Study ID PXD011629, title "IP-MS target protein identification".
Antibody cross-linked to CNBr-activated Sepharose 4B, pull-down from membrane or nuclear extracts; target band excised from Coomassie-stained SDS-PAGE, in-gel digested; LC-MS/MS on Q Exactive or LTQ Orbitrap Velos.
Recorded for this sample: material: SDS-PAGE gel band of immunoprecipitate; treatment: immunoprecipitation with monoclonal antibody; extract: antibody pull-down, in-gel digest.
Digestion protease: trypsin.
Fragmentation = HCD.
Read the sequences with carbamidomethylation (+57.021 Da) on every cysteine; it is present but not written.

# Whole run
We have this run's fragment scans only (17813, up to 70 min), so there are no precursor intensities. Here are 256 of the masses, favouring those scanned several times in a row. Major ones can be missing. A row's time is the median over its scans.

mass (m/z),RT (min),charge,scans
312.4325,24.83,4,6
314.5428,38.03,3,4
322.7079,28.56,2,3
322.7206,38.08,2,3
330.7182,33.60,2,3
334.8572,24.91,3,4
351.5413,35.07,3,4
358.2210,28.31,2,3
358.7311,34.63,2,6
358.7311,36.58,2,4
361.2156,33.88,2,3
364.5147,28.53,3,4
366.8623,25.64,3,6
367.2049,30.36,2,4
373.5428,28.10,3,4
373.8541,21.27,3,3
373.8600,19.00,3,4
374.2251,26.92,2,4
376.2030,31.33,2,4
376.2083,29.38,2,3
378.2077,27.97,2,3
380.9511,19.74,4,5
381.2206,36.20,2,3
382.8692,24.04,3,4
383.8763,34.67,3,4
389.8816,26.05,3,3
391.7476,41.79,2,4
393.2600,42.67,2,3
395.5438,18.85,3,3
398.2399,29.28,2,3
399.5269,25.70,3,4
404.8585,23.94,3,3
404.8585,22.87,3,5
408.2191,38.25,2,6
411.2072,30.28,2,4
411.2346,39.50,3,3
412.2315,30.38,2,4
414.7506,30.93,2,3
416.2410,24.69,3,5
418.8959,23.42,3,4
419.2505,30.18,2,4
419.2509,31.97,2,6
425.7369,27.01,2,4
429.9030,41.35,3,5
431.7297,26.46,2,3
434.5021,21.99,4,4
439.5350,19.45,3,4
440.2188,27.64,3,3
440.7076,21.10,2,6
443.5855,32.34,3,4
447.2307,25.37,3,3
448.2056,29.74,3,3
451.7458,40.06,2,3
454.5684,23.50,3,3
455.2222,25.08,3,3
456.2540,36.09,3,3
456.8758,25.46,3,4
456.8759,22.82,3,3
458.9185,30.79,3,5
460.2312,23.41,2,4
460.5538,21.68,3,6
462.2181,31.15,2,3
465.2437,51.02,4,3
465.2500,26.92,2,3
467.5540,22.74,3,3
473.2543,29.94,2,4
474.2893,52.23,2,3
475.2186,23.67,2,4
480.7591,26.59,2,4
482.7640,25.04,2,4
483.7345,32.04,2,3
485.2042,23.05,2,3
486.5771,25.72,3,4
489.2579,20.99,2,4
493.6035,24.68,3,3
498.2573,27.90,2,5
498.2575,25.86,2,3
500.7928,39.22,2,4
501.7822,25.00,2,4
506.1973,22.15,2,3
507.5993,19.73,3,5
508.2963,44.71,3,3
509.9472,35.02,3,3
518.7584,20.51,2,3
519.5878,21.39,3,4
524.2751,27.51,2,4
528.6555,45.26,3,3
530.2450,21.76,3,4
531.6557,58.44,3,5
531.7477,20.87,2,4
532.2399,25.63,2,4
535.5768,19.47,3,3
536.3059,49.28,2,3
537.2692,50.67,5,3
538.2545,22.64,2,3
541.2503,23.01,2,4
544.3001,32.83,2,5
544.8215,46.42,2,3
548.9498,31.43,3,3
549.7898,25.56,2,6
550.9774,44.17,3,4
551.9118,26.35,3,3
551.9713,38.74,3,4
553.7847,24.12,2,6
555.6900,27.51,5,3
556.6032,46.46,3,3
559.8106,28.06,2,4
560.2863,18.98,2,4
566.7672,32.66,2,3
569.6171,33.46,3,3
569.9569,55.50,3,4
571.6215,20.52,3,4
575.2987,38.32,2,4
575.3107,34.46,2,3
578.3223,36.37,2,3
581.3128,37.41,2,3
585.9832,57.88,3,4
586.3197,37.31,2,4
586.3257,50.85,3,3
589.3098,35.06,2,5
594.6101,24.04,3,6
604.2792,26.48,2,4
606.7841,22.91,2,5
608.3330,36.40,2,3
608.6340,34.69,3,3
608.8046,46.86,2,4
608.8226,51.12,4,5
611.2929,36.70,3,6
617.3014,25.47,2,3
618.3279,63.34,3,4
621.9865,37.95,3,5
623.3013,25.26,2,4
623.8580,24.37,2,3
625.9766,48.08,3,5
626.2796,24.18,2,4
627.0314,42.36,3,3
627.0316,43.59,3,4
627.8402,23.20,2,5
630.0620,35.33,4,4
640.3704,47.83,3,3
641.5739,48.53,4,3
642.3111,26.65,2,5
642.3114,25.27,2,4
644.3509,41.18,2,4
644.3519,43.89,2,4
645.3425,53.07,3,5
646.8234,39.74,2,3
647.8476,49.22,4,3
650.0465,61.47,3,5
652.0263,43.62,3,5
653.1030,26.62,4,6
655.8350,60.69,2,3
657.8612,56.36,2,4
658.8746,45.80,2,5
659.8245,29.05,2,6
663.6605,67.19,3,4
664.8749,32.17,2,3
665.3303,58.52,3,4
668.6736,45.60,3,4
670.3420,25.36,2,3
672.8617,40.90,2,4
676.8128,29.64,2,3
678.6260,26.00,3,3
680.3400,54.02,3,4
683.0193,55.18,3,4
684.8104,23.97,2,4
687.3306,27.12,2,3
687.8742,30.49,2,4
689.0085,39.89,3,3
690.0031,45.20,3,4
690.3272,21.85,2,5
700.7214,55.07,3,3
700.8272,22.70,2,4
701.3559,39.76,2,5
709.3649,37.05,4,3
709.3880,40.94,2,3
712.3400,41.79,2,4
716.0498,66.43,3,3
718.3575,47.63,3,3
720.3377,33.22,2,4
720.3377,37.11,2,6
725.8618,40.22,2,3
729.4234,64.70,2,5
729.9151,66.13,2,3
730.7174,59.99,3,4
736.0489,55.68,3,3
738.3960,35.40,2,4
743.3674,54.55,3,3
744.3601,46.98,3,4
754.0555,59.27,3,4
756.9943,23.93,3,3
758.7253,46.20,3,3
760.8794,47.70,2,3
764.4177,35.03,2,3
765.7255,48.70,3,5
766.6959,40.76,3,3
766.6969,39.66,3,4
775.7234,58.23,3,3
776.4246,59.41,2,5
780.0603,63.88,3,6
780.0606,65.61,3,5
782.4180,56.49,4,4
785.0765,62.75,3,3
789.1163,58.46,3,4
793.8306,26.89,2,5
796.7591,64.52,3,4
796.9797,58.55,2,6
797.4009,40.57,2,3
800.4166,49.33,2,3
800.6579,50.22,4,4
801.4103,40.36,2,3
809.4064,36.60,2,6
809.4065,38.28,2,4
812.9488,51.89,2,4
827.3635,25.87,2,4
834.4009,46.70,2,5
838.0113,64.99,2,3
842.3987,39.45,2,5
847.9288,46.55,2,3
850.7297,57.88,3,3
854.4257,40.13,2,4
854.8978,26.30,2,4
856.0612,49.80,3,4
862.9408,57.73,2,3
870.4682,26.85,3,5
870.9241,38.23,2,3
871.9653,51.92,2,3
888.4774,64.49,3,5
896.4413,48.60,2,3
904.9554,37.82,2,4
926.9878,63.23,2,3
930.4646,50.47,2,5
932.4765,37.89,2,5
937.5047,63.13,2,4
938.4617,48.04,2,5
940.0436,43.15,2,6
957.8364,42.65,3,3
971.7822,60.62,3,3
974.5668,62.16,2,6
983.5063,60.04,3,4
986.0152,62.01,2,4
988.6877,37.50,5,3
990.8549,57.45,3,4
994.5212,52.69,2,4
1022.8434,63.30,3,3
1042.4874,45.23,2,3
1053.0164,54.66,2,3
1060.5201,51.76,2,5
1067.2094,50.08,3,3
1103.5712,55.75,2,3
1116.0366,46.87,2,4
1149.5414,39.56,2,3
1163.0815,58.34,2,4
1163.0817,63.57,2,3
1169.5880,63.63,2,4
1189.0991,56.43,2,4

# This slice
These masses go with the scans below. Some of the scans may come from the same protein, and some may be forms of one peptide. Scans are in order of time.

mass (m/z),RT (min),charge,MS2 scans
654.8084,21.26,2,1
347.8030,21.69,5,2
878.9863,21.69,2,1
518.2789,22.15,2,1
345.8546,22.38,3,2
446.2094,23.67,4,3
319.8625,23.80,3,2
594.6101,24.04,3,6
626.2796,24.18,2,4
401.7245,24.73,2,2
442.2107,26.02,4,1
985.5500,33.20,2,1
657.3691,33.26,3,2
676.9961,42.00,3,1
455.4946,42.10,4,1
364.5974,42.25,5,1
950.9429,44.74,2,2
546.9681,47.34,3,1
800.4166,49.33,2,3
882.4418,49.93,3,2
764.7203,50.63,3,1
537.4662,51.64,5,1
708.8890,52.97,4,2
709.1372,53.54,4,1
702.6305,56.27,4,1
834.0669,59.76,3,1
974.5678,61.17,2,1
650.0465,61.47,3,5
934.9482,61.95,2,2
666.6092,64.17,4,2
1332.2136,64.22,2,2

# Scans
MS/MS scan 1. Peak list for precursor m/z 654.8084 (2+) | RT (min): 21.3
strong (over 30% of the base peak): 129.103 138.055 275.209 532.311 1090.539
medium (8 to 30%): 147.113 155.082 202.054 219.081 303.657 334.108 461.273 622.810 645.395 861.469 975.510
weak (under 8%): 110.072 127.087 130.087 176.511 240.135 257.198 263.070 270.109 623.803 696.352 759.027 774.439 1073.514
Matches: {"AM(+15.99)DNSEIAGEKK": "almost certain, 99%"}
Protein: MICOS complex subunit MIC60 (IMMT, Q16891, Homo sapiens)
Peak identities: y1 = 147.113 | y2 = 275.209 | y4 = 461.273 | y5 = 532.311 | y6 = 645.395 | y7 = 774.439 | y8 = 861.469 | y9 = 975.510 | y10 = 1090.539 | b2 = 219.081 | b3 = 334.108 | y1-H2O = 129.103 | y1-NH3 = 130.087 | y2-H2O = 257.198 | y10-NH3 = 1073.514 | b2-CH4SO = 155.082 | b3-CH4SO = 270.109 | precursor-CH4SO(2+) = 622.810 | M(+15.99)D internal = 263.070

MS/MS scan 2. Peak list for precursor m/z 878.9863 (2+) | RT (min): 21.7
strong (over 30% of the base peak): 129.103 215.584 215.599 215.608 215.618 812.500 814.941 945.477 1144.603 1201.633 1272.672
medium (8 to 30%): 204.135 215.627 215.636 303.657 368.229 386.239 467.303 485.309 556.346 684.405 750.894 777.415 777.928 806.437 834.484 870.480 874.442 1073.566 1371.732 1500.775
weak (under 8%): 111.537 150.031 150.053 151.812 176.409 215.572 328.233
Matches: {"KKEVAGAKPHITAAEGK with a sodium ion in place of a proton (+21.982 Da) (unlocalised)": "highly likely, 90%"}
Protein: MICOS complex subunit MIC60 (IMMT, Q16891, Homo sapiens)
Peak identities: y2 = 204.135 | y9 = 945.477 | y10 = 1073.566 | y11 = 1144.603 | y12 = 1201.633 | y13 = 1272.672 | y14 = 1371.732 | y15 = 1500.775 | y15(2+) = 750.894 | y16(2+) = 814.941 | b3 = 386.239 | b4 = 485.309 | b5 = 556.346 | b7 = 684.405 | b8 = 812.500 | y1-H2O = 129.103 | y16-NH3(2+) = 806.437 | b3-H2O = 368.229 | b4-H2O = 467.303 | precursor-NH3(2+) = 870.480

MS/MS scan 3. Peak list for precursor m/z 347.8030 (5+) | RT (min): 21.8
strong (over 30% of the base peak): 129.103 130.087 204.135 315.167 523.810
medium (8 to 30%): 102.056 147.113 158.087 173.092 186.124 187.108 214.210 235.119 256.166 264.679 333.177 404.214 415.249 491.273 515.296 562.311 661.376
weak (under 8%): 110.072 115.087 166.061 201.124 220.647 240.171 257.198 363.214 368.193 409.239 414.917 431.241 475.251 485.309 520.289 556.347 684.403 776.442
Relative to scan 2, this peptide measures about 21.98 Da lighter. The peaks in common include scan 2's b4, b5, b7 and y2.
Matches: {"KKEVAGAKPHITAAEGK": "almost certain, 99%"}
Protein: MICOS complex subunit MIC60 (IMMT, Q16891, Homo sapiens)
Peak identities: y1 = 147.113 | y2 = 204.135 | y3 = 333.177 | y4 = 404.214 | y5 = 475.251 | b2 = 257.198 | b2(2+) = 129.103 | b4 = 485.309 | b5 = 556.347 | b7 = 684.403 | b10(2+) = 523.810 | y1-NH3 = 130.087 | y2-H2O = 186.124 | y2-NH3 = 187.108 | y3-H2O = 315.167 | y3-H2O(2+) = 158.087 | b2-NH3 = 240.171 | b10-NH3(2+) = 515.296 | TA internal = 173.092 | PH internal = 235.119 | KPH internal = 363.214 | PHITA internal = 520.289 | imm E = 102.056 | imm H = 110.072

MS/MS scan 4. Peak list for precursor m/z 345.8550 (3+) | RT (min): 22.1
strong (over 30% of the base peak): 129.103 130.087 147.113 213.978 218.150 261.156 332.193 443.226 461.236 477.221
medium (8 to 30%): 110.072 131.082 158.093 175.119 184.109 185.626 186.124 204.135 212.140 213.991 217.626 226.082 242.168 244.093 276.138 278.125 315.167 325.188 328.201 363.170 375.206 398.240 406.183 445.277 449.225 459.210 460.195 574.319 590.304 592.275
Matches: {"M(+15.99)KSVIENAK": "almost certain, 99%"}
Protein: MICOS complex subunit MIC60 (IMMT, Q16891, Homo sapiens)
Peak identities: y1 = 147.113 | y2 = 218.150 | y3 = 332.193 | y4 = 461.236 | y5 = 574.319 | b2 = 276.138 | b3 = 363.170 | y1-H2O = 129.103 | y1-NH3 = 130.087 | y3-NH3 = 315.167 | y4-H2O = 443.226 | b2-CH4SO = 212.140 | b4-CH4SO = 398.240

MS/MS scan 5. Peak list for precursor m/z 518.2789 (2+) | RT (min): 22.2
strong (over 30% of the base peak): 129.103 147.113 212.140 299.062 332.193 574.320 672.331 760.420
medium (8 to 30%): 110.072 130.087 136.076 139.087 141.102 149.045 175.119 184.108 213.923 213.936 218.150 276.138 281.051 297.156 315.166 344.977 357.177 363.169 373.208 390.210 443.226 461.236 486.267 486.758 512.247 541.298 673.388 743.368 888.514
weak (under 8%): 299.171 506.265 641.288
Same neutral mass as scan 4, in a different charge state and at about the same time. Shared peaks include scan 4's b2, b3, y1, y2, y3, y4 and y5.
Matches: {"M(+15.99)KSVIENAK": "almost certain, 99%"}
Protein: MICOS complex subunit MIC60 (IMMT, Q16891, Homo sapiens)
Peak identities: y1 = 147.113 | y2 = 218.150 | y3 = 332.193 | y4 = 461.236 | y5 = 574.320 | y6 = 673.388 | y7 = 760.420 | y8 = 888.514 | b2 = 276.138 | b3 = 363.169 | y1-H2O = 129.103 | y1-NH3 = 130.087 | y3-NH3 = 315.166 | y4-H2O = 443.226 | b2-CH4SO = 212.140 | b3-CH4SO = 299.171 | IEN internal = 357.177

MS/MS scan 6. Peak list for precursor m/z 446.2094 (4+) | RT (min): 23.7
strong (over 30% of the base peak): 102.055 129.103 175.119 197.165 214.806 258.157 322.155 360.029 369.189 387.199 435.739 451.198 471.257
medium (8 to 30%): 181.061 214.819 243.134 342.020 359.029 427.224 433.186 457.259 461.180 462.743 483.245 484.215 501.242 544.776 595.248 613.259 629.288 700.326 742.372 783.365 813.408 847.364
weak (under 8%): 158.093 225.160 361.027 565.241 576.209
Matches: {"KIEEVRDAM(+15.99)ENEM(+15.99)R": "almost certain, 99%"}
Protein: MICOS complex subunit MIC60 (IMMT, Q16891, Homo sapiens)
Peak identities: y1 = 175.119 | y2 = 322.155 | y3 = 451.198 | y4 = 565.241 | b7(2+) = 435.739 | b8(2+) = 471.257 | b9(2+) = 544.776 | y1-NH3 = 158.093 | y2-CH4SO = 258.157 | y3-CH4SO = 387.199 | y3-H2O = 433.186 | y4-CH4SO = 501.242 | b2-NH3 = 225.160 | b4-NH3 = 483.245 | b7-NH3(2+) = 427.224 | b8-NH3(2+) = 462.743 | imm E = 102.055

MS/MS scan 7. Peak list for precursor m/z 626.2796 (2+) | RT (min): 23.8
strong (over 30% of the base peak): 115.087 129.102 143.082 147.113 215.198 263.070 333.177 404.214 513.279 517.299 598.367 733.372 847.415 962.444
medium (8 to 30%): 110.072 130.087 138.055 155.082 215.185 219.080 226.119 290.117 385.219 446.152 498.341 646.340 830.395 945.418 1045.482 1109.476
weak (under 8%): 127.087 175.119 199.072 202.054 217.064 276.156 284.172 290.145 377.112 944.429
Matches: {"AAM(+15.99)DNSEIAGEK": "almost certain, 99%"}
Protein: MICOS complex subunit MIC60 (IMMT, Q16891, Homo sapiens)
Peak identities: y1 = 147.113 | y2 = 276.156 | y3 = 333.177 | y4 = 404.214 | y5 = 517.299 | y6 = 646.340 | y7 = 733.372 | y8 = 847.415 | y9 = 962.444 | y10 = 1109.476 | b2 = 143.082 | b3 = 290.117 | y1-H2O = 129.102 | y1-NH3 = 130.087 | y8-NH3 = 830.395 | y9-H2O = 944.429 | y9-NH3 = 945.418 | y10-CH4SO = 1045.482 | b3-CH4SO = 226.119 | a2 = 115.087 | AM(+15.99) internal = 219.080 | M(+15.99)D internal = 263.070 | M(+15.99)DN internal = 377.112 | DNSE internal = 446.152

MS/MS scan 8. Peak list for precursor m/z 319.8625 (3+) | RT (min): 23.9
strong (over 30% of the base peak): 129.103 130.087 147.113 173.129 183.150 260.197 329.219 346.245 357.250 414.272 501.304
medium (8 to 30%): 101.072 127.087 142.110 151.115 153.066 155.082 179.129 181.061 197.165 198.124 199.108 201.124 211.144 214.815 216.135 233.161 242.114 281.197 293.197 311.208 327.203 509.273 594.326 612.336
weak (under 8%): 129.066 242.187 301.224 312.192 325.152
Matches: {"KSIQSGPLK": "almost certain, 99%"}
Protein: MICOS complex subunit MIC60 (IMMT, Q16891, Homo sapiens)
Peak identities: y1 = 147.113 | y2 = 260.197 | y3 = 357.250 | y3(2+) = 179.129 | y4 = 414.272 | y5 = 501.304 | b2 = 216.135 | b3 = 329.219 | y1-H2O = 129.103 | y1-NH3 = 130.087 | y2-H2O = 242.187 | y6-NH3 = 612.336 | b2-H2O = 198.124 | b2-NH3 = 199.108 | b3-H2O = 311.208 | b3-NH3 = 312.192 | a3 = 301.224 | GP-CO internal = 127.087 | GP internal = 155.082 | SI-CO internal = 173.129 | PL-CO internal = 183.150 | SI internal = 201.124 | PL internal = 211.144 | SGP internal = 242.114 | imm Q = 101.072

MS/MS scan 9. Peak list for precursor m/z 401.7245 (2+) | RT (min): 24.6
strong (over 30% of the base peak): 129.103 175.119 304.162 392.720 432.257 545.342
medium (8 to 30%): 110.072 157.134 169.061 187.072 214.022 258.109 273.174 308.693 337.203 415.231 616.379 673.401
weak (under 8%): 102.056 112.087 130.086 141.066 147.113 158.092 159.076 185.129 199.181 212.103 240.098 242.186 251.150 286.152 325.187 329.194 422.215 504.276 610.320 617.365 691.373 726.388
Matches: {"EGALKER": "almost certain, 99%"}
Protein: MICOS complex subunit MIC60 (IMMT, Q16891, Homo sapiens)
Peak identities: y1 = 175.119 | y2 = 304.162 | y3 = 432.257 | y4 = 545.342 | y4(2+) = 273.174 | y5 = 616.379 | y5(2+) = 308.693 | y6 = 673.401 | y6(2+) = 337.203 | b2 = 187.072 | b3 = 258.109 | y1-NH3 = 158.092 | y2-H2O = 286.152 | y3-NH3 = 415.231 | b2-H2O = 169.061 | b3-H2O = 240.098 | b6-H2O = 610.320 | a1 = 102.056 | a2 = 159.076 | precursor-H2O(2+) = 392.720 | AL-CO internal = 157.134 | AL internal = 185.129 | LK internal = 242.186 | imm R-NH3 = 112.087

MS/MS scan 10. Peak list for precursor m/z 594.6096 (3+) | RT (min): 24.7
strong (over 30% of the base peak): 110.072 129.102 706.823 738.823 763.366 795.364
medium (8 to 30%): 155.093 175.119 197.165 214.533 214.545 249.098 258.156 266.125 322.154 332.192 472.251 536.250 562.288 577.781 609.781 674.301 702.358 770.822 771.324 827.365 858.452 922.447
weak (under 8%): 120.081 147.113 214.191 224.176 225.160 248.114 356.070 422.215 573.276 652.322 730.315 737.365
Matches: {"KIEEVRDAM(+15.99)ENEM(+15.99)R": "highly likely, 90%"}
Protein: MICOS complex subunit MIC60 (IMMT, Q16891, Homo sapiens)
Peak identities: y1 = 175.119 | y2 = 322.154 | y12(2+) = 770.822 | y13(2+) = 827.365 | y2-CH4SO = 258.156 | y12-CH4SO(2+) = 738.823 | b2-H2O = 224.176 | b2-NH3 = 225.160 | b13-H2O(2+) = 795.364 | a2 = 214.191 | precursor-CH4SO(3+) = 573.276 | y12(2+) 13C = 771.324

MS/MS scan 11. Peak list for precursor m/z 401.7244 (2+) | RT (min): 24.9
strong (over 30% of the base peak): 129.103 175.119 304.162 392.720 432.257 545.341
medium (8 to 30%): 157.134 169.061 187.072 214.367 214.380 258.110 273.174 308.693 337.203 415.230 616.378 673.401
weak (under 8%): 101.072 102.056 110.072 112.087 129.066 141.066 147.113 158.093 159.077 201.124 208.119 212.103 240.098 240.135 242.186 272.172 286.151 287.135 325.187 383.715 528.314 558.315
Same precursor as scan 9 and at about the same time. Shared peaks include scan 9's y2, y3, y4, y4(2+), y5, y5(2+), y6 and y6(2+).
Matches: {"EGALKER": "almost certain, 99%"}
Protein: MICOS complex subunit MIC60 (IMMT, Q16891, Homo sapiens)
Peak identities: y1 = 175.119 | y2 = 304.162 | y3 = 432.257 | y4 = 545.341 | y4(2+) = 273.174 | y5 = 616.378 | y5(2+) = 308.693 | y6 = 673.401 | y6(2+) = 337.203 | b2 = 187.072 | b3 = 258.110 | y1-NH3 = 158.093 | y2-H2O = 286.151 | y2-NH3 = 287.135 | y3-NH3 = 415.230 | y4-NH3 = 528.314 | b2-H2O = 169.061 | b3-H2O = 240.098 | a1 = 102.056 | a2 = 159.077 | precursor-H2O(2+) = 392.720 | GA-CO internal = 101.072 | GA internal = 129.066 | LK internal = 242.186 | imm R-NH3 = 112.087

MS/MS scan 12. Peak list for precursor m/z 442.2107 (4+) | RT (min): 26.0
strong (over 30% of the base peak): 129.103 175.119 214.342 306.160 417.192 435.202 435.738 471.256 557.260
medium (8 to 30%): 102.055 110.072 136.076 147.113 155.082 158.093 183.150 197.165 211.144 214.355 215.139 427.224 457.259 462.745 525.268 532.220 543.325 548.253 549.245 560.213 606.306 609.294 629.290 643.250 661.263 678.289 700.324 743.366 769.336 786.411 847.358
Compared with scan 6, the neutral mass is about 15.99 Da lighter. Recurring here: scan 6's b7(2+), b8(2+) and y1. Shifted by that mass: scan 6's y2 to 306.160, y3 to 435.202, y4 to 549.245.
Matches: {"KIEEVRDAM(+15.99)ENEMR": "almost certain, 99%"}
Protein: MICOS complex subunit MIC60 (IMMT, Q16891, Homo sapiens)
Peak identities: y1 = 175.119 | y2 = 306.160 | y3 = 435.202 | y4 = 549.245 | y5 = 678.289 | b7(2+) = 435.738 | b8(2+) = 471.256 | b10(2+) = 609.294 | y1-NH3 = 158.093 | y3-H2O = 417.192 | y4-NH3 = 532.220 | y5-NH3 = 661.263 | b7-NH3(2+) = 427.224 | b8-NH3(2+) = 462.745 | imm E = 102.055

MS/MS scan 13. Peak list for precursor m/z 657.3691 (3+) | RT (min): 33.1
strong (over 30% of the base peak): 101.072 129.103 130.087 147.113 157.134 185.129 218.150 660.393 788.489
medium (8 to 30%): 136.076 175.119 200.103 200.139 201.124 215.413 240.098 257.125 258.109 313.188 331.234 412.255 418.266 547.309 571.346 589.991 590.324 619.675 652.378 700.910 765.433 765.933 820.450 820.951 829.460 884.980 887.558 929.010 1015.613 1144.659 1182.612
Matches: {"LAQQEKQEQVKIESLAK": "almost certain, 99%"}
Protein: MICOS complex subunit MIC60 (IMMT, Q16891, Homo sapiens)
Peak identities: y1 = 147.113 | y2 = 218.150 | y3 = 331.234 | y4 = 418.266 | y5 = 547.309 | y6 = 660.393 | y7 = 788.489 | y8 = 887.558 | y9 = 1015.613 | y10 = 1144.659 | y12(2+) = 700.910 | y13(2+) = 765.433 | y14(2+) = 829.460 | y16(2+) = 929.010 | y16(3+) = 619.675 | b2 = 185.129 | b3 = 313.188 | b10 = 1182.612 | y1-H2O = 129.103 | y1-NH3 = 130.087 | y2-H2O = 200.139 | y2-NH3 = 201.124 | y14-NH3(2+) = 820.951 | y15-NH3(2+) = 884.980 | a2 = 157.134 | AQ internal = 200.103 | QE-H2O internal = 240.098 | QQ internal = 257.125 | QE internal = 258.109 | imm Q = 101.072 | y13(2+) 13C = 765.933

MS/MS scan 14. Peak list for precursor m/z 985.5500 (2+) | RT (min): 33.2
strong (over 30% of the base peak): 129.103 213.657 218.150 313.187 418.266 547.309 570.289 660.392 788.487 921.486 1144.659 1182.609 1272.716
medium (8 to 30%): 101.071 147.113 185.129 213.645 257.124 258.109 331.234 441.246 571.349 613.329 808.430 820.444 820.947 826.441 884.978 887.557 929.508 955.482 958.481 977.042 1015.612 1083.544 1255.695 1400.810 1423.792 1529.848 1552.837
The same neutral mass as scan 13, in a different charge state and at about the same time. The peaks in common include that scan's y3, y4, y5, y6, y7, y8, y9 and y10.
Matches: {"LAQQEKQEQVKIESLAK": "almost certain, 99%"}
Protein: MICOS complex subunit MIC60 (IMMT, Q16891, Homo sapiens)
Peak identities: y1 = 147.113 | y2 = 218.150 | y3 = 331.234 | y4 = 418.266 | y5 = 547.309 | y6 = 660.392 | y7 = 788.487 | y8 = 887.557 | y9 = 1015.612 | y10 = 1144.659 | y11 = 1272.716 | y12 = 1400.810 | y13 = 1529.848 | b2 = 185.129 | b3 = 313.187 | b4 = 441.246 | b5 = 570.289 | b7 = 826.441 | b8 = 955.482 | b9 = 1083.544 | b10 = 1182.609 | b12 = 1423.792 | b13 = 1552.837 | b14(2+) = 820.444 | y1-H2O = 129.103 | y11-NH3 = 1255.695 | y14-NH3(2+) = 820.947 | y15-NH3(2+) = 884.978 | b7-H2O = 808.430 | precursor-NH3(2+) = 977.042 | QQ internal = 257.124 | QE internal = 258.109 | imm Q = 101.071

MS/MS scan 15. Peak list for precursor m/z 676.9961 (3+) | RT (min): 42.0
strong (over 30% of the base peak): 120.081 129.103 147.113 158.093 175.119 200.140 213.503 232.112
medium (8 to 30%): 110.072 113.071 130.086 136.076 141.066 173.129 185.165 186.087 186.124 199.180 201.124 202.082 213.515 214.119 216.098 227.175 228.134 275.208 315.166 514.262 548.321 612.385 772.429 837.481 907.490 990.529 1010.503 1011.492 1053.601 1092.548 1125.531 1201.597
Matches: {"NATNVEQAFM(+15.99)TM(+15.99)AAEIKK": "more likely than not, 75%", "NATNVEQSFMTM(+15.99)AAEIKK": "less likely, 15%"}
Protein: Ras-related protein Rab-1B (RAB1B, Q9H0U4, Homo sapiens) (or a close relative), if the peptide is right
Peak identities, assuming the first: y1 = 147.113 | y2 = 275.208 | y8 = 907.490 | y10 = 1201.597 | b2 = 186.087 | y1-H2O = 129.103 | y1-NH3 = 130.086 | y9-CH4SO = 990.529 | a2 = 158.093 | TNV internal = 315.166 | imm F = 120.081

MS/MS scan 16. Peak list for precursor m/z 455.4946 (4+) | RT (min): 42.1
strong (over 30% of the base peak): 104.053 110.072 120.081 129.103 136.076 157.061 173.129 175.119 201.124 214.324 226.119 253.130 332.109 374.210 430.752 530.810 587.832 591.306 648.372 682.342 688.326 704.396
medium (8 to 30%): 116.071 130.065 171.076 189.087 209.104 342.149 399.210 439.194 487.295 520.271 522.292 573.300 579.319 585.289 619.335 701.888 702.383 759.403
Matches: {"LSTDDLNSLIAHAHRR": "almost certain, 99%"}
Protein: MICOS complex subunit MIC60 (IMMT, Q16891, Homo sapiens)
Peak identities: y1 = 175.119 | y6(2+) = 374.210 | y7(2+) = 430.752 | y8(2+) = 487.295 | y9(2+) = 530.810 | y10(2+) = 587.832 | y12(2+) = 701.888 | y13(2+) = 759.403 | b2 = 201.124 | y4-NH3 = 522.292 | y10-NH3(2+) = 579.319 | a2 = 173.129 | TDD internal = 332.109 | imm H = 110.072

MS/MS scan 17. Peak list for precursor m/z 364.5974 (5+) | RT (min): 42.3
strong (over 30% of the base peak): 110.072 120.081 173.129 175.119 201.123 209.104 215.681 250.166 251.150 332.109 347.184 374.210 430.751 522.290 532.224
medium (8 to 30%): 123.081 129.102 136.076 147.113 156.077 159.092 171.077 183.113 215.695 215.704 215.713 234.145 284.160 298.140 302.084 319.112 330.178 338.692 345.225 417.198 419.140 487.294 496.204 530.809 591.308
Same neutral mass as scan 16, in a different charge state and at about the same time. Recurring here: that scan's b2, y1, y6(2+), y7(2+), y8(2+) and y9(2+).
Matches: {"LSTDDLNSLIAHAHRR": "almost certain, 99%"}
Protein: MICOS complex subunit MIC60 (IMMT, Q16891, Homo sapiens)
Peak identities: y1 = 175.119 | y5(2+) = 338.692 | y6(2+) = 374.210 | y7(2+) = 430.751 | y8(2+) = 487.294 | y9(2+) = 530.809 | b2 = 201.123 | b4 = 417.198 | b5 = 532.224 | y4-NH3 = 522.290 | y5-NH3(2+) = 330.178 | b2-H2O = 183.113 | b3-H2O = 284.160 | a2 = 173.129 | AH internal = 209.104 | TDD internal = 332.109 | STDD internal = 419.140 | imm H = 110.072

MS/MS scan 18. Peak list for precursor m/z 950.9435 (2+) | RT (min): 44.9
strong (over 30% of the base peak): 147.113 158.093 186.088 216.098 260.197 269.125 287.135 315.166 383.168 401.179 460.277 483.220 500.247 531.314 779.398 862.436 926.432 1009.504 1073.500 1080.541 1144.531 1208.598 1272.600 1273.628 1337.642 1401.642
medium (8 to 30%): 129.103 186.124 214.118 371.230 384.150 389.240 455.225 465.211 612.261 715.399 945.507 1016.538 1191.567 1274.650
Matches: {"NATNVEQAFM(+15.99)TM(+15.99)AAEIK": "almost certain, 99%"}
Protein: Ras-related protein Rab-1B (RAB1B, Q9H0U4, Homo sapiens) (or a close relative)
Peak identities: y1 = 147.113 | y2 = 260.197 | y3 = 389.240 | y4 = 460.277 | y5 = 531.314 | y7 = 779.398 | y8 = 926.432 | y9 = 1073.500 | y10 = 1144.531 | y11 = 1272.600 | y12 = 1401.642 | b2 = 186.088 | b3 = 287.135 | b4 = 401.179 | b5 = 500.247 | y1-H2O = 129.103 | y3-H2O = 371.230 | y7-CH4SO = 715.399 | y8-CH4SO = 862.436 | y9-CH4SO = 1009.504 | y10-CH4SO = 1080.541 | y11-CH4SO = 1208.598 | y12-CH4SO = 1337.642 | b3-H2O = 269.125 | b4-H2O = 383.168 | b4-NH3 = 384.150 | b5-NH3 = 483.220 | b6-NH3 = 612.261 | a2 = 158.093 | NV-CO internal = 186.124 | NV internal = 214.118 | TN internal = 216.098 | TNV internal = 315.166

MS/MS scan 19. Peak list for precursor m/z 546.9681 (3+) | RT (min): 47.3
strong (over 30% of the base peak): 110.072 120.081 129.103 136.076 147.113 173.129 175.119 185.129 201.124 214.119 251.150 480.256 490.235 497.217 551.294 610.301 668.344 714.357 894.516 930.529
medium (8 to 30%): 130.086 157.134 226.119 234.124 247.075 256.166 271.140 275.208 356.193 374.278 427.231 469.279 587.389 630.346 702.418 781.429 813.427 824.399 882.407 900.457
Matches: {"LHN(+0.98)MIVDLDNVVKK": "highly likely, 95%"}
Protein: MICOS complex subunit MIC60 (IMMT, Q16891, Homo sapiens)
Peak identities: y1 = 147.113 | y2 = 275.208 | y3 = 374.278 | y5 = 587.389 | y6 = 702.418 | y8 = 930.529 | b2 = 251.150 | b4 = 497.217 | b5 = 610.301 | b7 = 824.399 | y1-H2O = 129.103 | y1-NH3 = 130.086 | imm H = 110.072

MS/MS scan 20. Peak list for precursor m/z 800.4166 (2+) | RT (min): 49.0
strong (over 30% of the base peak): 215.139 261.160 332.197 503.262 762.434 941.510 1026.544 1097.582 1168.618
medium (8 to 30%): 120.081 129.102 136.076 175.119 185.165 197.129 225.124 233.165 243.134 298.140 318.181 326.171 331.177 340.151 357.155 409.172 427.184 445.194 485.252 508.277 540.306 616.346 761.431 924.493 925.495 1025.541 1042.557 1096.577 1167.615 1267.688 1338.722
Matches: {"ELDSITPEVLPGW(+15.99)K": "less likely, 25%", "ELDSITPEVLP(+15.99)GWK": "less likely, 15%"}
Protein: MICOS complex subunit MIC60 (IMMT, Q16891, Homo sapiens), if the peptide is right
Peak identities, assuming the first: y4 = 503.262 | y5 = 616.346 | y8 = 941.510 | y9 = 1042.557 | b2 = 243.134 | b4 = 445.194 | b10 = 1097.582 | y1-H2O = 129.102 | y2-H2O = 331.177 | y4-H2O = 485.252 | y9-NH3 = 1025.541 | b2-H2O = 225.124 | b3-H2O = 340.151 | b4-H2O = 427.184 | a2 = 215.139 | PEV internal = 326.171 | PGW(+15.99) internal = 357.155

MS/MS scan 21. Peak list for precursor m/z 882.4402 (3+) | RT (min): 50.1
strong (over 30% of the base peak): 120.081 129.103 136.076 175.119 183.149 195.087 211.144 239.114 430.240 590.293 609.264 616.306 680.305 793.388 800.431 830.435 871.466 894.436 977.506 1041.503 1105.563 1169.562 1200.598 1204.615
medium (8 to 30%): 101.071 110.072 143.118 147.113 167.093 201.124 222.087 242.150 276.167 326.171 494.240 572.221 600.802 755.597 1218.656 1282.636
Matches: {"KQFGEPLASNQYLQFTLADM(+15.99)ATR": "almost certain, 99%"}
Protein: Isobutyryl-CoA dehydrogenase, mitochondrial (ACAD8, Q9UKU7, Homo sapiens)
Peak identities: y1 = 175.119 | y2 = 276.167 | y4 = 494.240 | y5 = 609.264 | y6 = 680.305 | y7 = 793.388 | y8 = 894.436 | y9 = 1041.503 | y10 = 1169.562 | y11 = 1282.636 | b5 = 590.293 | b7 = 800.431 | b8 = 871.466 | b11 = 1200.598 | b11(2+) = 600.802 | y4-CH4SO = 430.240 | y6-CH4SO = 616.306 | y8-CH4SO = 830.435 | y9-CH4SO = 977.506 | y10-CH4SO = 1105.563 | y11-CH4SO = 1218.656 | b2-H2O(2+) = 120.081 | PL-CO internal = 183.149 | PL internal = 211.144 | LQ internal = 242.150 | imm Q = 101.071 | imm Y = 136.076

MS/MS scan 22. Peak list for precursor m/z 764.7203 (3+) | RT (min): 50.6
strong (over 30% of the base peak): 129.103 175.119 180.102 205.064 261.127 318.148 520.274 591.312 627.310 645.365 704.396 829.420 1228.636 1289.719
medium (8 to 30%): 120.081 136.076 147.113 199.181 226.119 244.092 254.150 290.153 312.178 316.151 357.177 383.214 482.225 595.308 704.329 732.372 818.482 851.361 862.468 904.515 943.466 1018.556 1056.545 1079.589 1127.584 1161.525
Matches: {"SDLADKLSTDDLNSLIAHAHR": "almost certain, 99%"}
Protein: MICOS complex subunit MIC60 (IMMT, Q16891, Homo sapiens)
Peak identities: y1 = 175.119 | y2 = 312.178 | y3 = 383.214 | y4 = 520.274 | y5 = 591.312 | y6 = 704.396 | y8 = 904.515 | y9 = 1018.556 | b3 = 316.151 | b11 = 1161.525

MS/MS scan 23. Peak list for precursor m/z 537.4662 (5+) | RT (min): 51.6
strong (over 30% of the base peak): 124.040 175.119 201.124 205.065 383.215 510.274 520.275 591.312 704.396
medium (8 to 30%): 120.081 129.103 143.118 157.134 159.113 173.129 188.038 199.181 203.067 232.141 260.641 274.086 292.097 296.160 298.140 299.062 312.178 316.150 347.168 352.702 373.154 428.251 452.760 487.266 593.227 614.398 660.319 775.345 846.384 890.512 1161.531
Compared with scan 22, this peptide measures about 391.16 Da heavier. Recurring here: that scan's y1, y2, y3, y4, y5 and y6.
Matches: {"GM(+15.99)SVSDLADKLSTDDLN(+0.98)SLIAHAHR": "highly likely, 85%"}
Protein: MICOS complex subunit MIC60 (IMMT, Q16891, Homo sapiens)
Peak identities: y1 = 175.119 | y2 = 312.178 | y3 = 383.215 | y4 = 520.275 | y4(2+) = 260.641 | y5 = 591.312 | y5(2+) = 296.160 | y6 = 704.396 | y6(2+) = 352.702 | y8(2+) = 452.760 | y9(2+) = 510.274 | b2 = 205.065 | b3 = 292.097 | b6 = 593.227 | b3-H2O = 274.086 | b4-H2O = 373.154 | LS-CO internal = 173.129 | LS internal = 201.124 | SD internal = 203.067 | SDL-H2O internal = 298.140 | SDL internal = 316.150 | LADK internal = 428.251

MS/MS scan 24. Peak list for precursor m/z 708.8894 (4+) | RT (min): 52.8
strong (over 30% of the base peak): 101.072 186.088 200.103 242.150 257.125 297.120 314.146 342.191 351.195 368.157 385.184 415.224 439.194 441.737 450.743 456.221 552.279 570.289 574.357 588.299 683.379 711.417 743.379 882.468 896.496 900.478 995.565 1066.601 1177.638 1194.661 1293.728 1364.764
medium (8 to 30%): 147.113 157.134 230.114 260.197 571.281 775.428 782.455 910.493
Matches: {"QTASVTLQAIAAQNAAVQAVNAHSNILK": "almost certain, 99%"}
Protein: MICOS complex subunit MIC60 (IMMT, Q16891, Homo sapiens)
Peak identities: y1 = 147.113 | y2 = 260.197 | y5 = 574.357 | y6 = 711.417 | y7 = 782.455 | y8 = 896.496 | y9 = 995.565 | y10 = 1066.601 | y11 = 1194.661 | y12 = 1293.728 | y13 = 1364.764 | y15(2+) = 775.428 | y18(2+) = 910.493 | b2 = 230.114 | b6 = 588.299 | b9 = 900.478 | y11-NH3 = 1177.638 | b6-H2O = 570.289 | b7-H2O = 683.379 | b9-H2O = 882.468 | a1 = 101.072 | NA internal = 186.088 | QA internal = 200.103 | LQ internal = 242.150 | NAA internal = 257.125 | AQN internal = 314.146 | AAQN internal = 385.184

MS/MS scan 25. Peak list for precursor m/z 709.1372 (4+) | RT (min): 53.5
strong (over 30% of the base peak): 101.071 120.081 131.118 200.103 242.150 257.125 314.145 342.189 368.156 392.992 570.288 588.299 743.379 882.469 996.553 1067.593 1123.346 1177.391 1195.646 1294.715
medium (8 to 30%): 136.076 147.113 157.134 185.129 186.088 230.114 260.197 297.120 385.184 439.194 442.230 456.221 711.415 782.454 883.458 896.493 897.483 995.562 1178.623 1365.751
Relative to scan 24, this peptide measures about 0.99 Da heavier. The peaks in common include that scan's b2, b6, y1, y2, y6 and y7. Moved by the same mass: that scan's y8 to 897.483, y9 to 996.553, y10 to 1067.593, y11 to 1195.646, y12 to 1294.715.
Matches: {"QTASVTLQAIAAQNAAVQAVN(+0.98)AHSNILK": "highly likely, 85%"}
Protein: MICOS complex subunit MIC60 (IMMT, Q16891, Homo sapiens)
Peak identities: y1 = 147.113 | y2 = 260.197 | y6 = 711.415 | y7 = 782.454 | y8 = 897.483 | y9 = 996.553 | y10 = 1067.593 | y11 = 1195.646 | y12 = 1294.715 | y13 = 1365.751 | b2 = 230.114 | b6 = 588.299 | y11-NH3 = 1178.623 | b6-H2O = 570.288 | b9-H2O = 882.469 | b9-NH3 = 883.458 | b10-H2O = 995.562 | a1 = 101.071 | AI-CO internal = 157.134 | AI internal = 185.129 | NA internal = 186.088 | QA internal = 200.103 | LQ internal = 242.150 | NAA internal = 257.125 | AQN internal = 314.145 | AAQN internal = 385.184

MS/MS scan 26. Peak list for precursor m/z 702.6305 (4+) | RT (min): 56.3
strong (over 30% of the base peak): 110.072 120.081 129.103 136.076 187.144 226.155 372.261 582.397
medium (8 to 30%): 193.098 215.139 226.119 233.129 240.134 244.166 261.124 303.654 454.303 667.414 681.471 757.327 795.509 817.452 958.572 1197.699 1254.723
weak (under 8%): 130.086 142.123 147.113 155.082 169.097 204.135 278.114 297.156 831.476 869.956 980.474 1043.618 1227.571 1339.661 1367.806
Matches: {"TIPYSDKLFEM(+15.99)VLGPAAYNVPLPKK": "highly likely, 90%"}
Protein: MICOS complex subunit MIC60 (IMMT, Q16891, Homo sapiens)
Peak identities: y1 = 147.113 | y3 = 372.261 | y5 = 582.397 | y6 = 681.471 | y7 = 795.509 | y8 = 958.572 | y11 = 1197.699 | y12 = 1254.723 | y13 = 1367.806 | b2 = 215.139 | y1-H2O = 129.103 | y1-NH3 = 130.086 | a2 = 187.144 | GP internal = 155.082 | PA internal = 169.097 | GPA internal = 226.119 | PK internal = 226.155 | PY-CO internal = 233.129 | PAA internal = 240.134 | PY internal = 261.124 | YN internal = 278.114 | GPAA internal = 297.156 | imm F = 120.081 | imm Y = 136.076

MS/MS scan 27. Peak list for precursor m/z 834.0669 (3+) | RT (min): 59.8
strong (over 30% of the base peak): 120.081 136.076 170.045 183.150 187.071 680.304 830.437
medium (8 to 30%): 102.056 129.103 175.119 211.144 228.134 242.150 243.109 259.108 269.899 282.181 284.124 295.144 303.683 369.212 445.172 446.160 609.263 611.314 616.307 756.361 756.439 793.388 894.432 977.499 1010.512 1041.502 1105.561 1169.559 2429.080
Compared with scan 21, this peptide measures about 145.12 Da lighter. Shared peaks include scan 21's y1, y5, y6, y7, y8, y9 and y10. Shifted by that mass: scan 21's b5 to 445.172 (b4 here).
Matches: {"(-17.03)-QFGEPLASNQYLQFTLADM(+15.99)ATR": "highly likely, 90%"}
Protein: Isobutyryl-CoA dehydrogenase, mitochondrial (ACAD8, Q9UKU7, Homo sapiens)
Peak identities: y1 = 175.119 | y5 = 609.263 | y6 = 680.304 | y7 = 793.388 | y8 = 894.432 | y9 = 1041.502 | y10 = 1169.559 | b2 = 259.108 | b4 = 445.172 | y6-CH4SO = 616.307 | y8-CH4SO = 830.437 | y9-CH4SO = 977.499 | y10-CH4SO = 1105.561 | PLA internal = 282.181 | GEP internal = 284.124 | PLAS internal = 369.212 | PLASNQ internal = 611.314 | imm E = 102.056 | imm F = 120.081 | imm Y = 136.076

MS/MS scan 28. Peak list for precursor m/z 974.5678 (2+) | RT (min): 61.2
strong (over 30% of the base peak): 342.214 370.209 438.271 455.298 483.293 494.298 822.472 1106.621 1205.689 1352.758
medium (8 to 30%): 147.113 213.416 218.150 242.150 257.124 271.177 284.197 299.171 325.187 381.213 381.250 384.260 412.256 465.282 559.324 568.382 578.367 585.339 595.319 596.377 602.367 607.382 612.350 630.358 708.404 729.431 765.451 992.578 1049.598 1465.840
Matches: {"IAGAGLLFVGGGIGGTILYAK": "almost certain, 99%"}
Protein: MICOS complex subunit MIC60 (IMMT, Q16891, Homo sapiens)
Peak identities: y1 = 147.113 | y2 = 218.150 | y3 = 381.213 | y4 = 494.298 | y5 = 607.382 | y7 = 765.451 | y8 = 822.472 | y10 = 992.578 | y11 = 1049.598 | y12 = 1106.621 | y13 = 1205.689 | y14 = 1352.758 | y15 = 1465.840 | b3 = 242.150 | b5 = 370.209 | b6 = 483.293 | b7 = 596.377 | b6-H2O = 465.282 | b7-H2O = 578.367 | a5 = 342.214 | a6 = 455.298 | a7 = 568.382 | AGAG internal = 257.124 | GLL internal = 284.197 | GAGL internal = 299.171

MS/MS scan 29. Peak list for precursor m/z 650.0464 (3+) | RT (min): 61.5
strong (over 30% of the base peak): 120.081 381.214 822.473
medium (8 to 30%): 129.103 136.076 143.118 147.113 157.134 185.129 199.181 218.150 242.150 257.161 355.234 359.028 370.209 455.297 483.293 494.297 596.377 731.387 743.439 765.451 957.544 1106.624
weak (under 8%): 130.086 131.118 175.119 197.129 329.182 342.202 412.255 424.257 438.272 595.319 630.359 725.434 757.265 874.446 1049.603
The same neutral mass as scan 28, in a different charge state and at about the same time. Recurring here: that scan's y1, y2, y3, y4, y7, y8, y11 and y12.
Matches: {"IAGAGLLFVGGGIGGTILYAK": "almost certain, 99%"}
Protein: MICOS complex subunit MIC60 (IMMT, Q16891, Homo sapiens)
Peak identities: y1 = 147.113 | y2 = 218.150 | y3 = 381.214 | y4 = 494.297 | y7 = 765.451 | y8 = 822.473 | y11 = 1049.603 | y12 = 1106.624 | b2 = 185.129 | b3 = 242.150 | b5 = 370.209 | b6 = 483.293 | b7 = 596.377 | b8 = 743.439 | y1-H2O = 129.103 | y1-NH3 = 130.086 | b8-H2O = 725.434 | a2 = 157.134 | a6 = 455.297 | IGGT internal = 329.182 | AGLL internal = 355.234 | imm F = 120.081 | imm Y = 136.076

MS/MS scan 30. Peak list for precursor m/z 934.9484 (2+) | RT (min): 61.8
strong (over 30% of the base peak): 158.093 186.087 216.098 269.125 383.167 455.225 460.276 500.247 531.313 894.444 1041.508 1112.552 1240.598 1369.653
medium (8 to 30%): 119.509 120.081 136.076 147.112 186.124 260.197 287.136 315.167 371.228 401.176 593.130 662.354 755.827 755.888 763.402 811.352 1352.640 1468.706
Relative to scan 18, the neutral mass is about 31.99 Da lighter. Recurring here: that scan's b2, b3, b4, b5, y1, y2, y4 and y5. Shifted by that mass: that scan's y8 to 894.444, y9 to 1041.508, y10 to 1112.552, y11 to 1240.598, y12 to 1369.653.
Matches: {"NATNVEQAFMTMAAEIK": "almost certain, 99%"}
Protein: Ras-related protein Rab-1B (RAB1B, Q9H0U4, Homo sapiens) (or a close relative)
Peak identities: y1 = 147.112 | y2 = 260.197 | y4 = 460.276 | y5 = 531.313 | y6 = 662.354 | y7 = 763.402 | y8 = 894.444 | y9 = 1041.508 | y10 = 1112.552 | y11 = 1240.598 | y12 = 1369.653 | y13 = 1468.706 | b2 = 186.087 | b3 = 287.136 | b4 = 401.176 | b5 = 500.247 | y3-H2O = 371.228 | y12-NH3 = 1352.640 | b3-H2O = 269.125 | b4-H2O = 383.167 | b8-NH3 = 811.352 | a2 = 158.093 | TN internal = 216.098 | TNV internal = 315.167 | imm F = 120.081

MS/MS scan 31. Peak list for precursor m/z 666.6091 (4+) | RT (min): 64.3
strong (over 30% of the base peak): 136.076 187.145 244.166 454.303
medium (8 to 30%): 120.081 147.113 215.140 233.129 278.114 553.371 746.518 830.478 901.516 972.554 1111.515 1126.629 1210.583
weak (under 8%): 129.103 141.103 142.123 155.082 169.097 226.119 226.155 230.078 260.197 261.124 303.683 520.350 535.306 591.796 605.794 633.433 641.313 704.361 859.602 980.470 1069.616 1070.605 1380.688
Matches: {"TIPYSDKLFEMVLGPAAYNVPLPK": "highly likely, 90%"}
Protein: MICOS complex subunit MIC60 (IMMT, Q16891, Homo sapiens)
Peak identities: y1 = 147.113 | y2 = 244.166 | y4 = 454.303 | y5 = 553.371 | y7 = 830.478 | y8 = 901.516 | y9 = 972.554 | y10 = 1069.616 | y10(2+) = 535.306 | y11 = 1126.629 | b2 = 215.140 | y1-H2O = 129.103 | y2-H2O = 226.155 | a2 = 187.145 | PA-CO internal = 141.103 | GP internal = 155.082 | PA internal = 169.097 | GPA internal = 226.119 | PY-CO internal = 233.129 | PY internal = 261.124 | YN internal = 278.114 | PYSDKL internal = 704.361 | imm F = 120.081 | imm Y = 136.076

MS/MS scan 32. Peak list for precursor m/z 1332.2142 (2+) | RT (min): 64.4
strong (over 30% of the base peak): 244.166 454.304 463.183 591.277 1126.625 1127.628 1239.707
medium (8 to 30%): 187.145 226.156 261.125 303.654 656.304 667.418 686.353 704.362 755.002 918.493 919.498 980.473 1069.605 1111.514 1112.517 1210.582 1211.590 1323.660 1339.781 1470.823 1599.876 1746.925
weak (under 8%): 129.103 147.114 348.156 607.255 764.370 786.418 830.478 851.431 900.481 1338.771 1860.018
Same neutral mass as scan 31, in a different charge state and at about the same time. The peaks in common include that scan's y1, y2, y4, y7, y10 and y11.
Matches: {"TIPYSDKLFEMVLGPAAYNVPLPK": "highly likely, 90%"}
Protein: MICOS complex subunit MIC60 (IMMT, Q16891, Homo sapiens)
Peak identities: y1 = 147.114 | y2 = 244.166 | y4 = 454.304 | y6 = 667.418 | y7 = 830.478 | y10 = 1069.605 | y11 = 1126.625 | y12 = 1239.707 | y13 = 1338.771 | b8 = 918.493 | y1-H2O = 129.103 | y2-H2O = 226.156 | b8-H2O = 900.481 | a2 = 187.145 | PY internal = 261.125 | PYS internal = 348.156 | PYSD internal = 463.183 | PYSDK internal = 591.277 | PYSDKL internal = 704.362 | y11 13C = 1127.628 | y13 13C = 1339.781

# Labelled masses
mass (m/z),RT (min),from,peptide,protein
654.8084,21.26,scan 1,AM(+15.99)DNSEIAGEKK,IMMT
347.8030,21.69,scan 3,KKEVAGAKPHITAAEGK,IMMT
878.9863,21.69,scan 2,KKEVAGAKPHITAAEGK with a sodium ion in place of a proton (+21.982 Da); the site is not settled,IMMT
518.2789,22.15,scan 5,M(+15.99)KSVIENAK,IMMT
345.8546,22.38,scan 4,M(+15.99)KSVIENAK,IMMT
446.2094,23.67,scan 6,KIEEVRDAM(+15.99)ENEM(+15.99)R,IMMT
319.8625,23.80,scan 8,KSIQSGPLK,IMMT
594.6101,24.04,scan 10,KIEEVRDAM(+15.99)ENEM(+15.99)R,IMMT
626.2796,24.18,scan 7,AAM(+15.99)DNSEIAGEK,IMMT
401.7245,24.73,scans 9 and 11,EGALKER,IMMT
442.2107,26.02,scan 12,KIEEVRDAM(+15.99)ENEMR,IMMT
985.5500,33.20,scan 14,LAQQEKQEQVKIESLAK,IMMT
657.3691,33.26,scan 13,LAQQEKQEQVKIESLAK,IMMT
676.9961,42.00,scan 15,NATNVEQAFM(+15.99)TM(+15.99)AAEIKK (uncertain),"RAB1B (or a close relative), if the peptide is right"
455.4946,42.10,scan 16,LSTDDLNSLIAHAHRR,IMMT
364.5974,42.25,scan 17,LSTDDLNSLIAHAHRR,IMMT
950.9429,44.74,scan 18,NATNVEQAFM(+15.99)TM(+15.99)AAEIK,RAB1B (or a close relative)
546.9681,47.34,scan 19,LHN(+0.98)MIVDLDNVVKK,IMMT
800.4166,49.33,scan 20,ELDSITPEVLPGW(+15.99)K (only a guess),"IMMT, if the peptide is right"
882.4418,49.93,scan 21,KQFGEPLASNQYLQFTLADM(+15.99)ATR,ACAD8
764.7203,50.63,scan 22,SDLADKLSTDDLNSLIAHAHR,IMMT
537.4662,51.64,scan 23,GM(+15.99)SVSDLADKLSTDDLN(+0.98)SLIAHAHR,IMMT
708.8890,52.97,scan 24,QTASVTLQAIAAQNAAVQAVNAHSNILK,IMMT
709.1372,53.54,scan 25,QTASVTLQAIAAQNAAVQAVN(+0.98)AHSNILK,IMMT
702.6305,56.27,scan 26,TIPYSDKLFEM(+15.99)VLGPAAYNVPLPKK,IMMT
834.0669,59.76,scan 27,(-17.03)-QFGEPLASNQYLQFTLADM(+15.99)ATR,ACAD8
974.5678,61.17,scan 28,IAGAGLLFVGGGIGGTILYAK,IMMT
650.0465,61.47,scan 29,IAGAGLLFVGGGIGGTILYAK,IMMT
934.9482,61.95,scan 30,NATNVEQAFMTMAAEIK,RAB1B (or a close relative)
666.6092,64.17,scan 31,TIPYSDKLFEMVLGPAAYNVPLPK,IMMT
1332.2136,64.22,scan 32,TIPYSDKLFEMVLGPAAYNVPLPK,IMMT

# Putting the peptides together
- Scans 1, 2, 3, 4, 5, 6, 7, 8, 9, 10, 11, 12, 13, 14, 16, 17, 19, 22, 23, 24, 25, 26, 28, 29, 31 and 32: 16 peptides of MICOS complex subunit MIC60 (IMMT, Q16891, Homo sapiens). These scans cover residues 46-66, 78-110, 206-222, 230-270, 278-284, 305-344, 386-411 and 467-480 of its 758 residues. Scan 20 may belong here too.
- Scans 21 and 27: 2 peptides of Isobutyryl-CoA dehydrogenase, mitochondrial (ACAD8, Q9UKU7, Homo sapiens). These scans cover residues 303-325 of its 415 residues.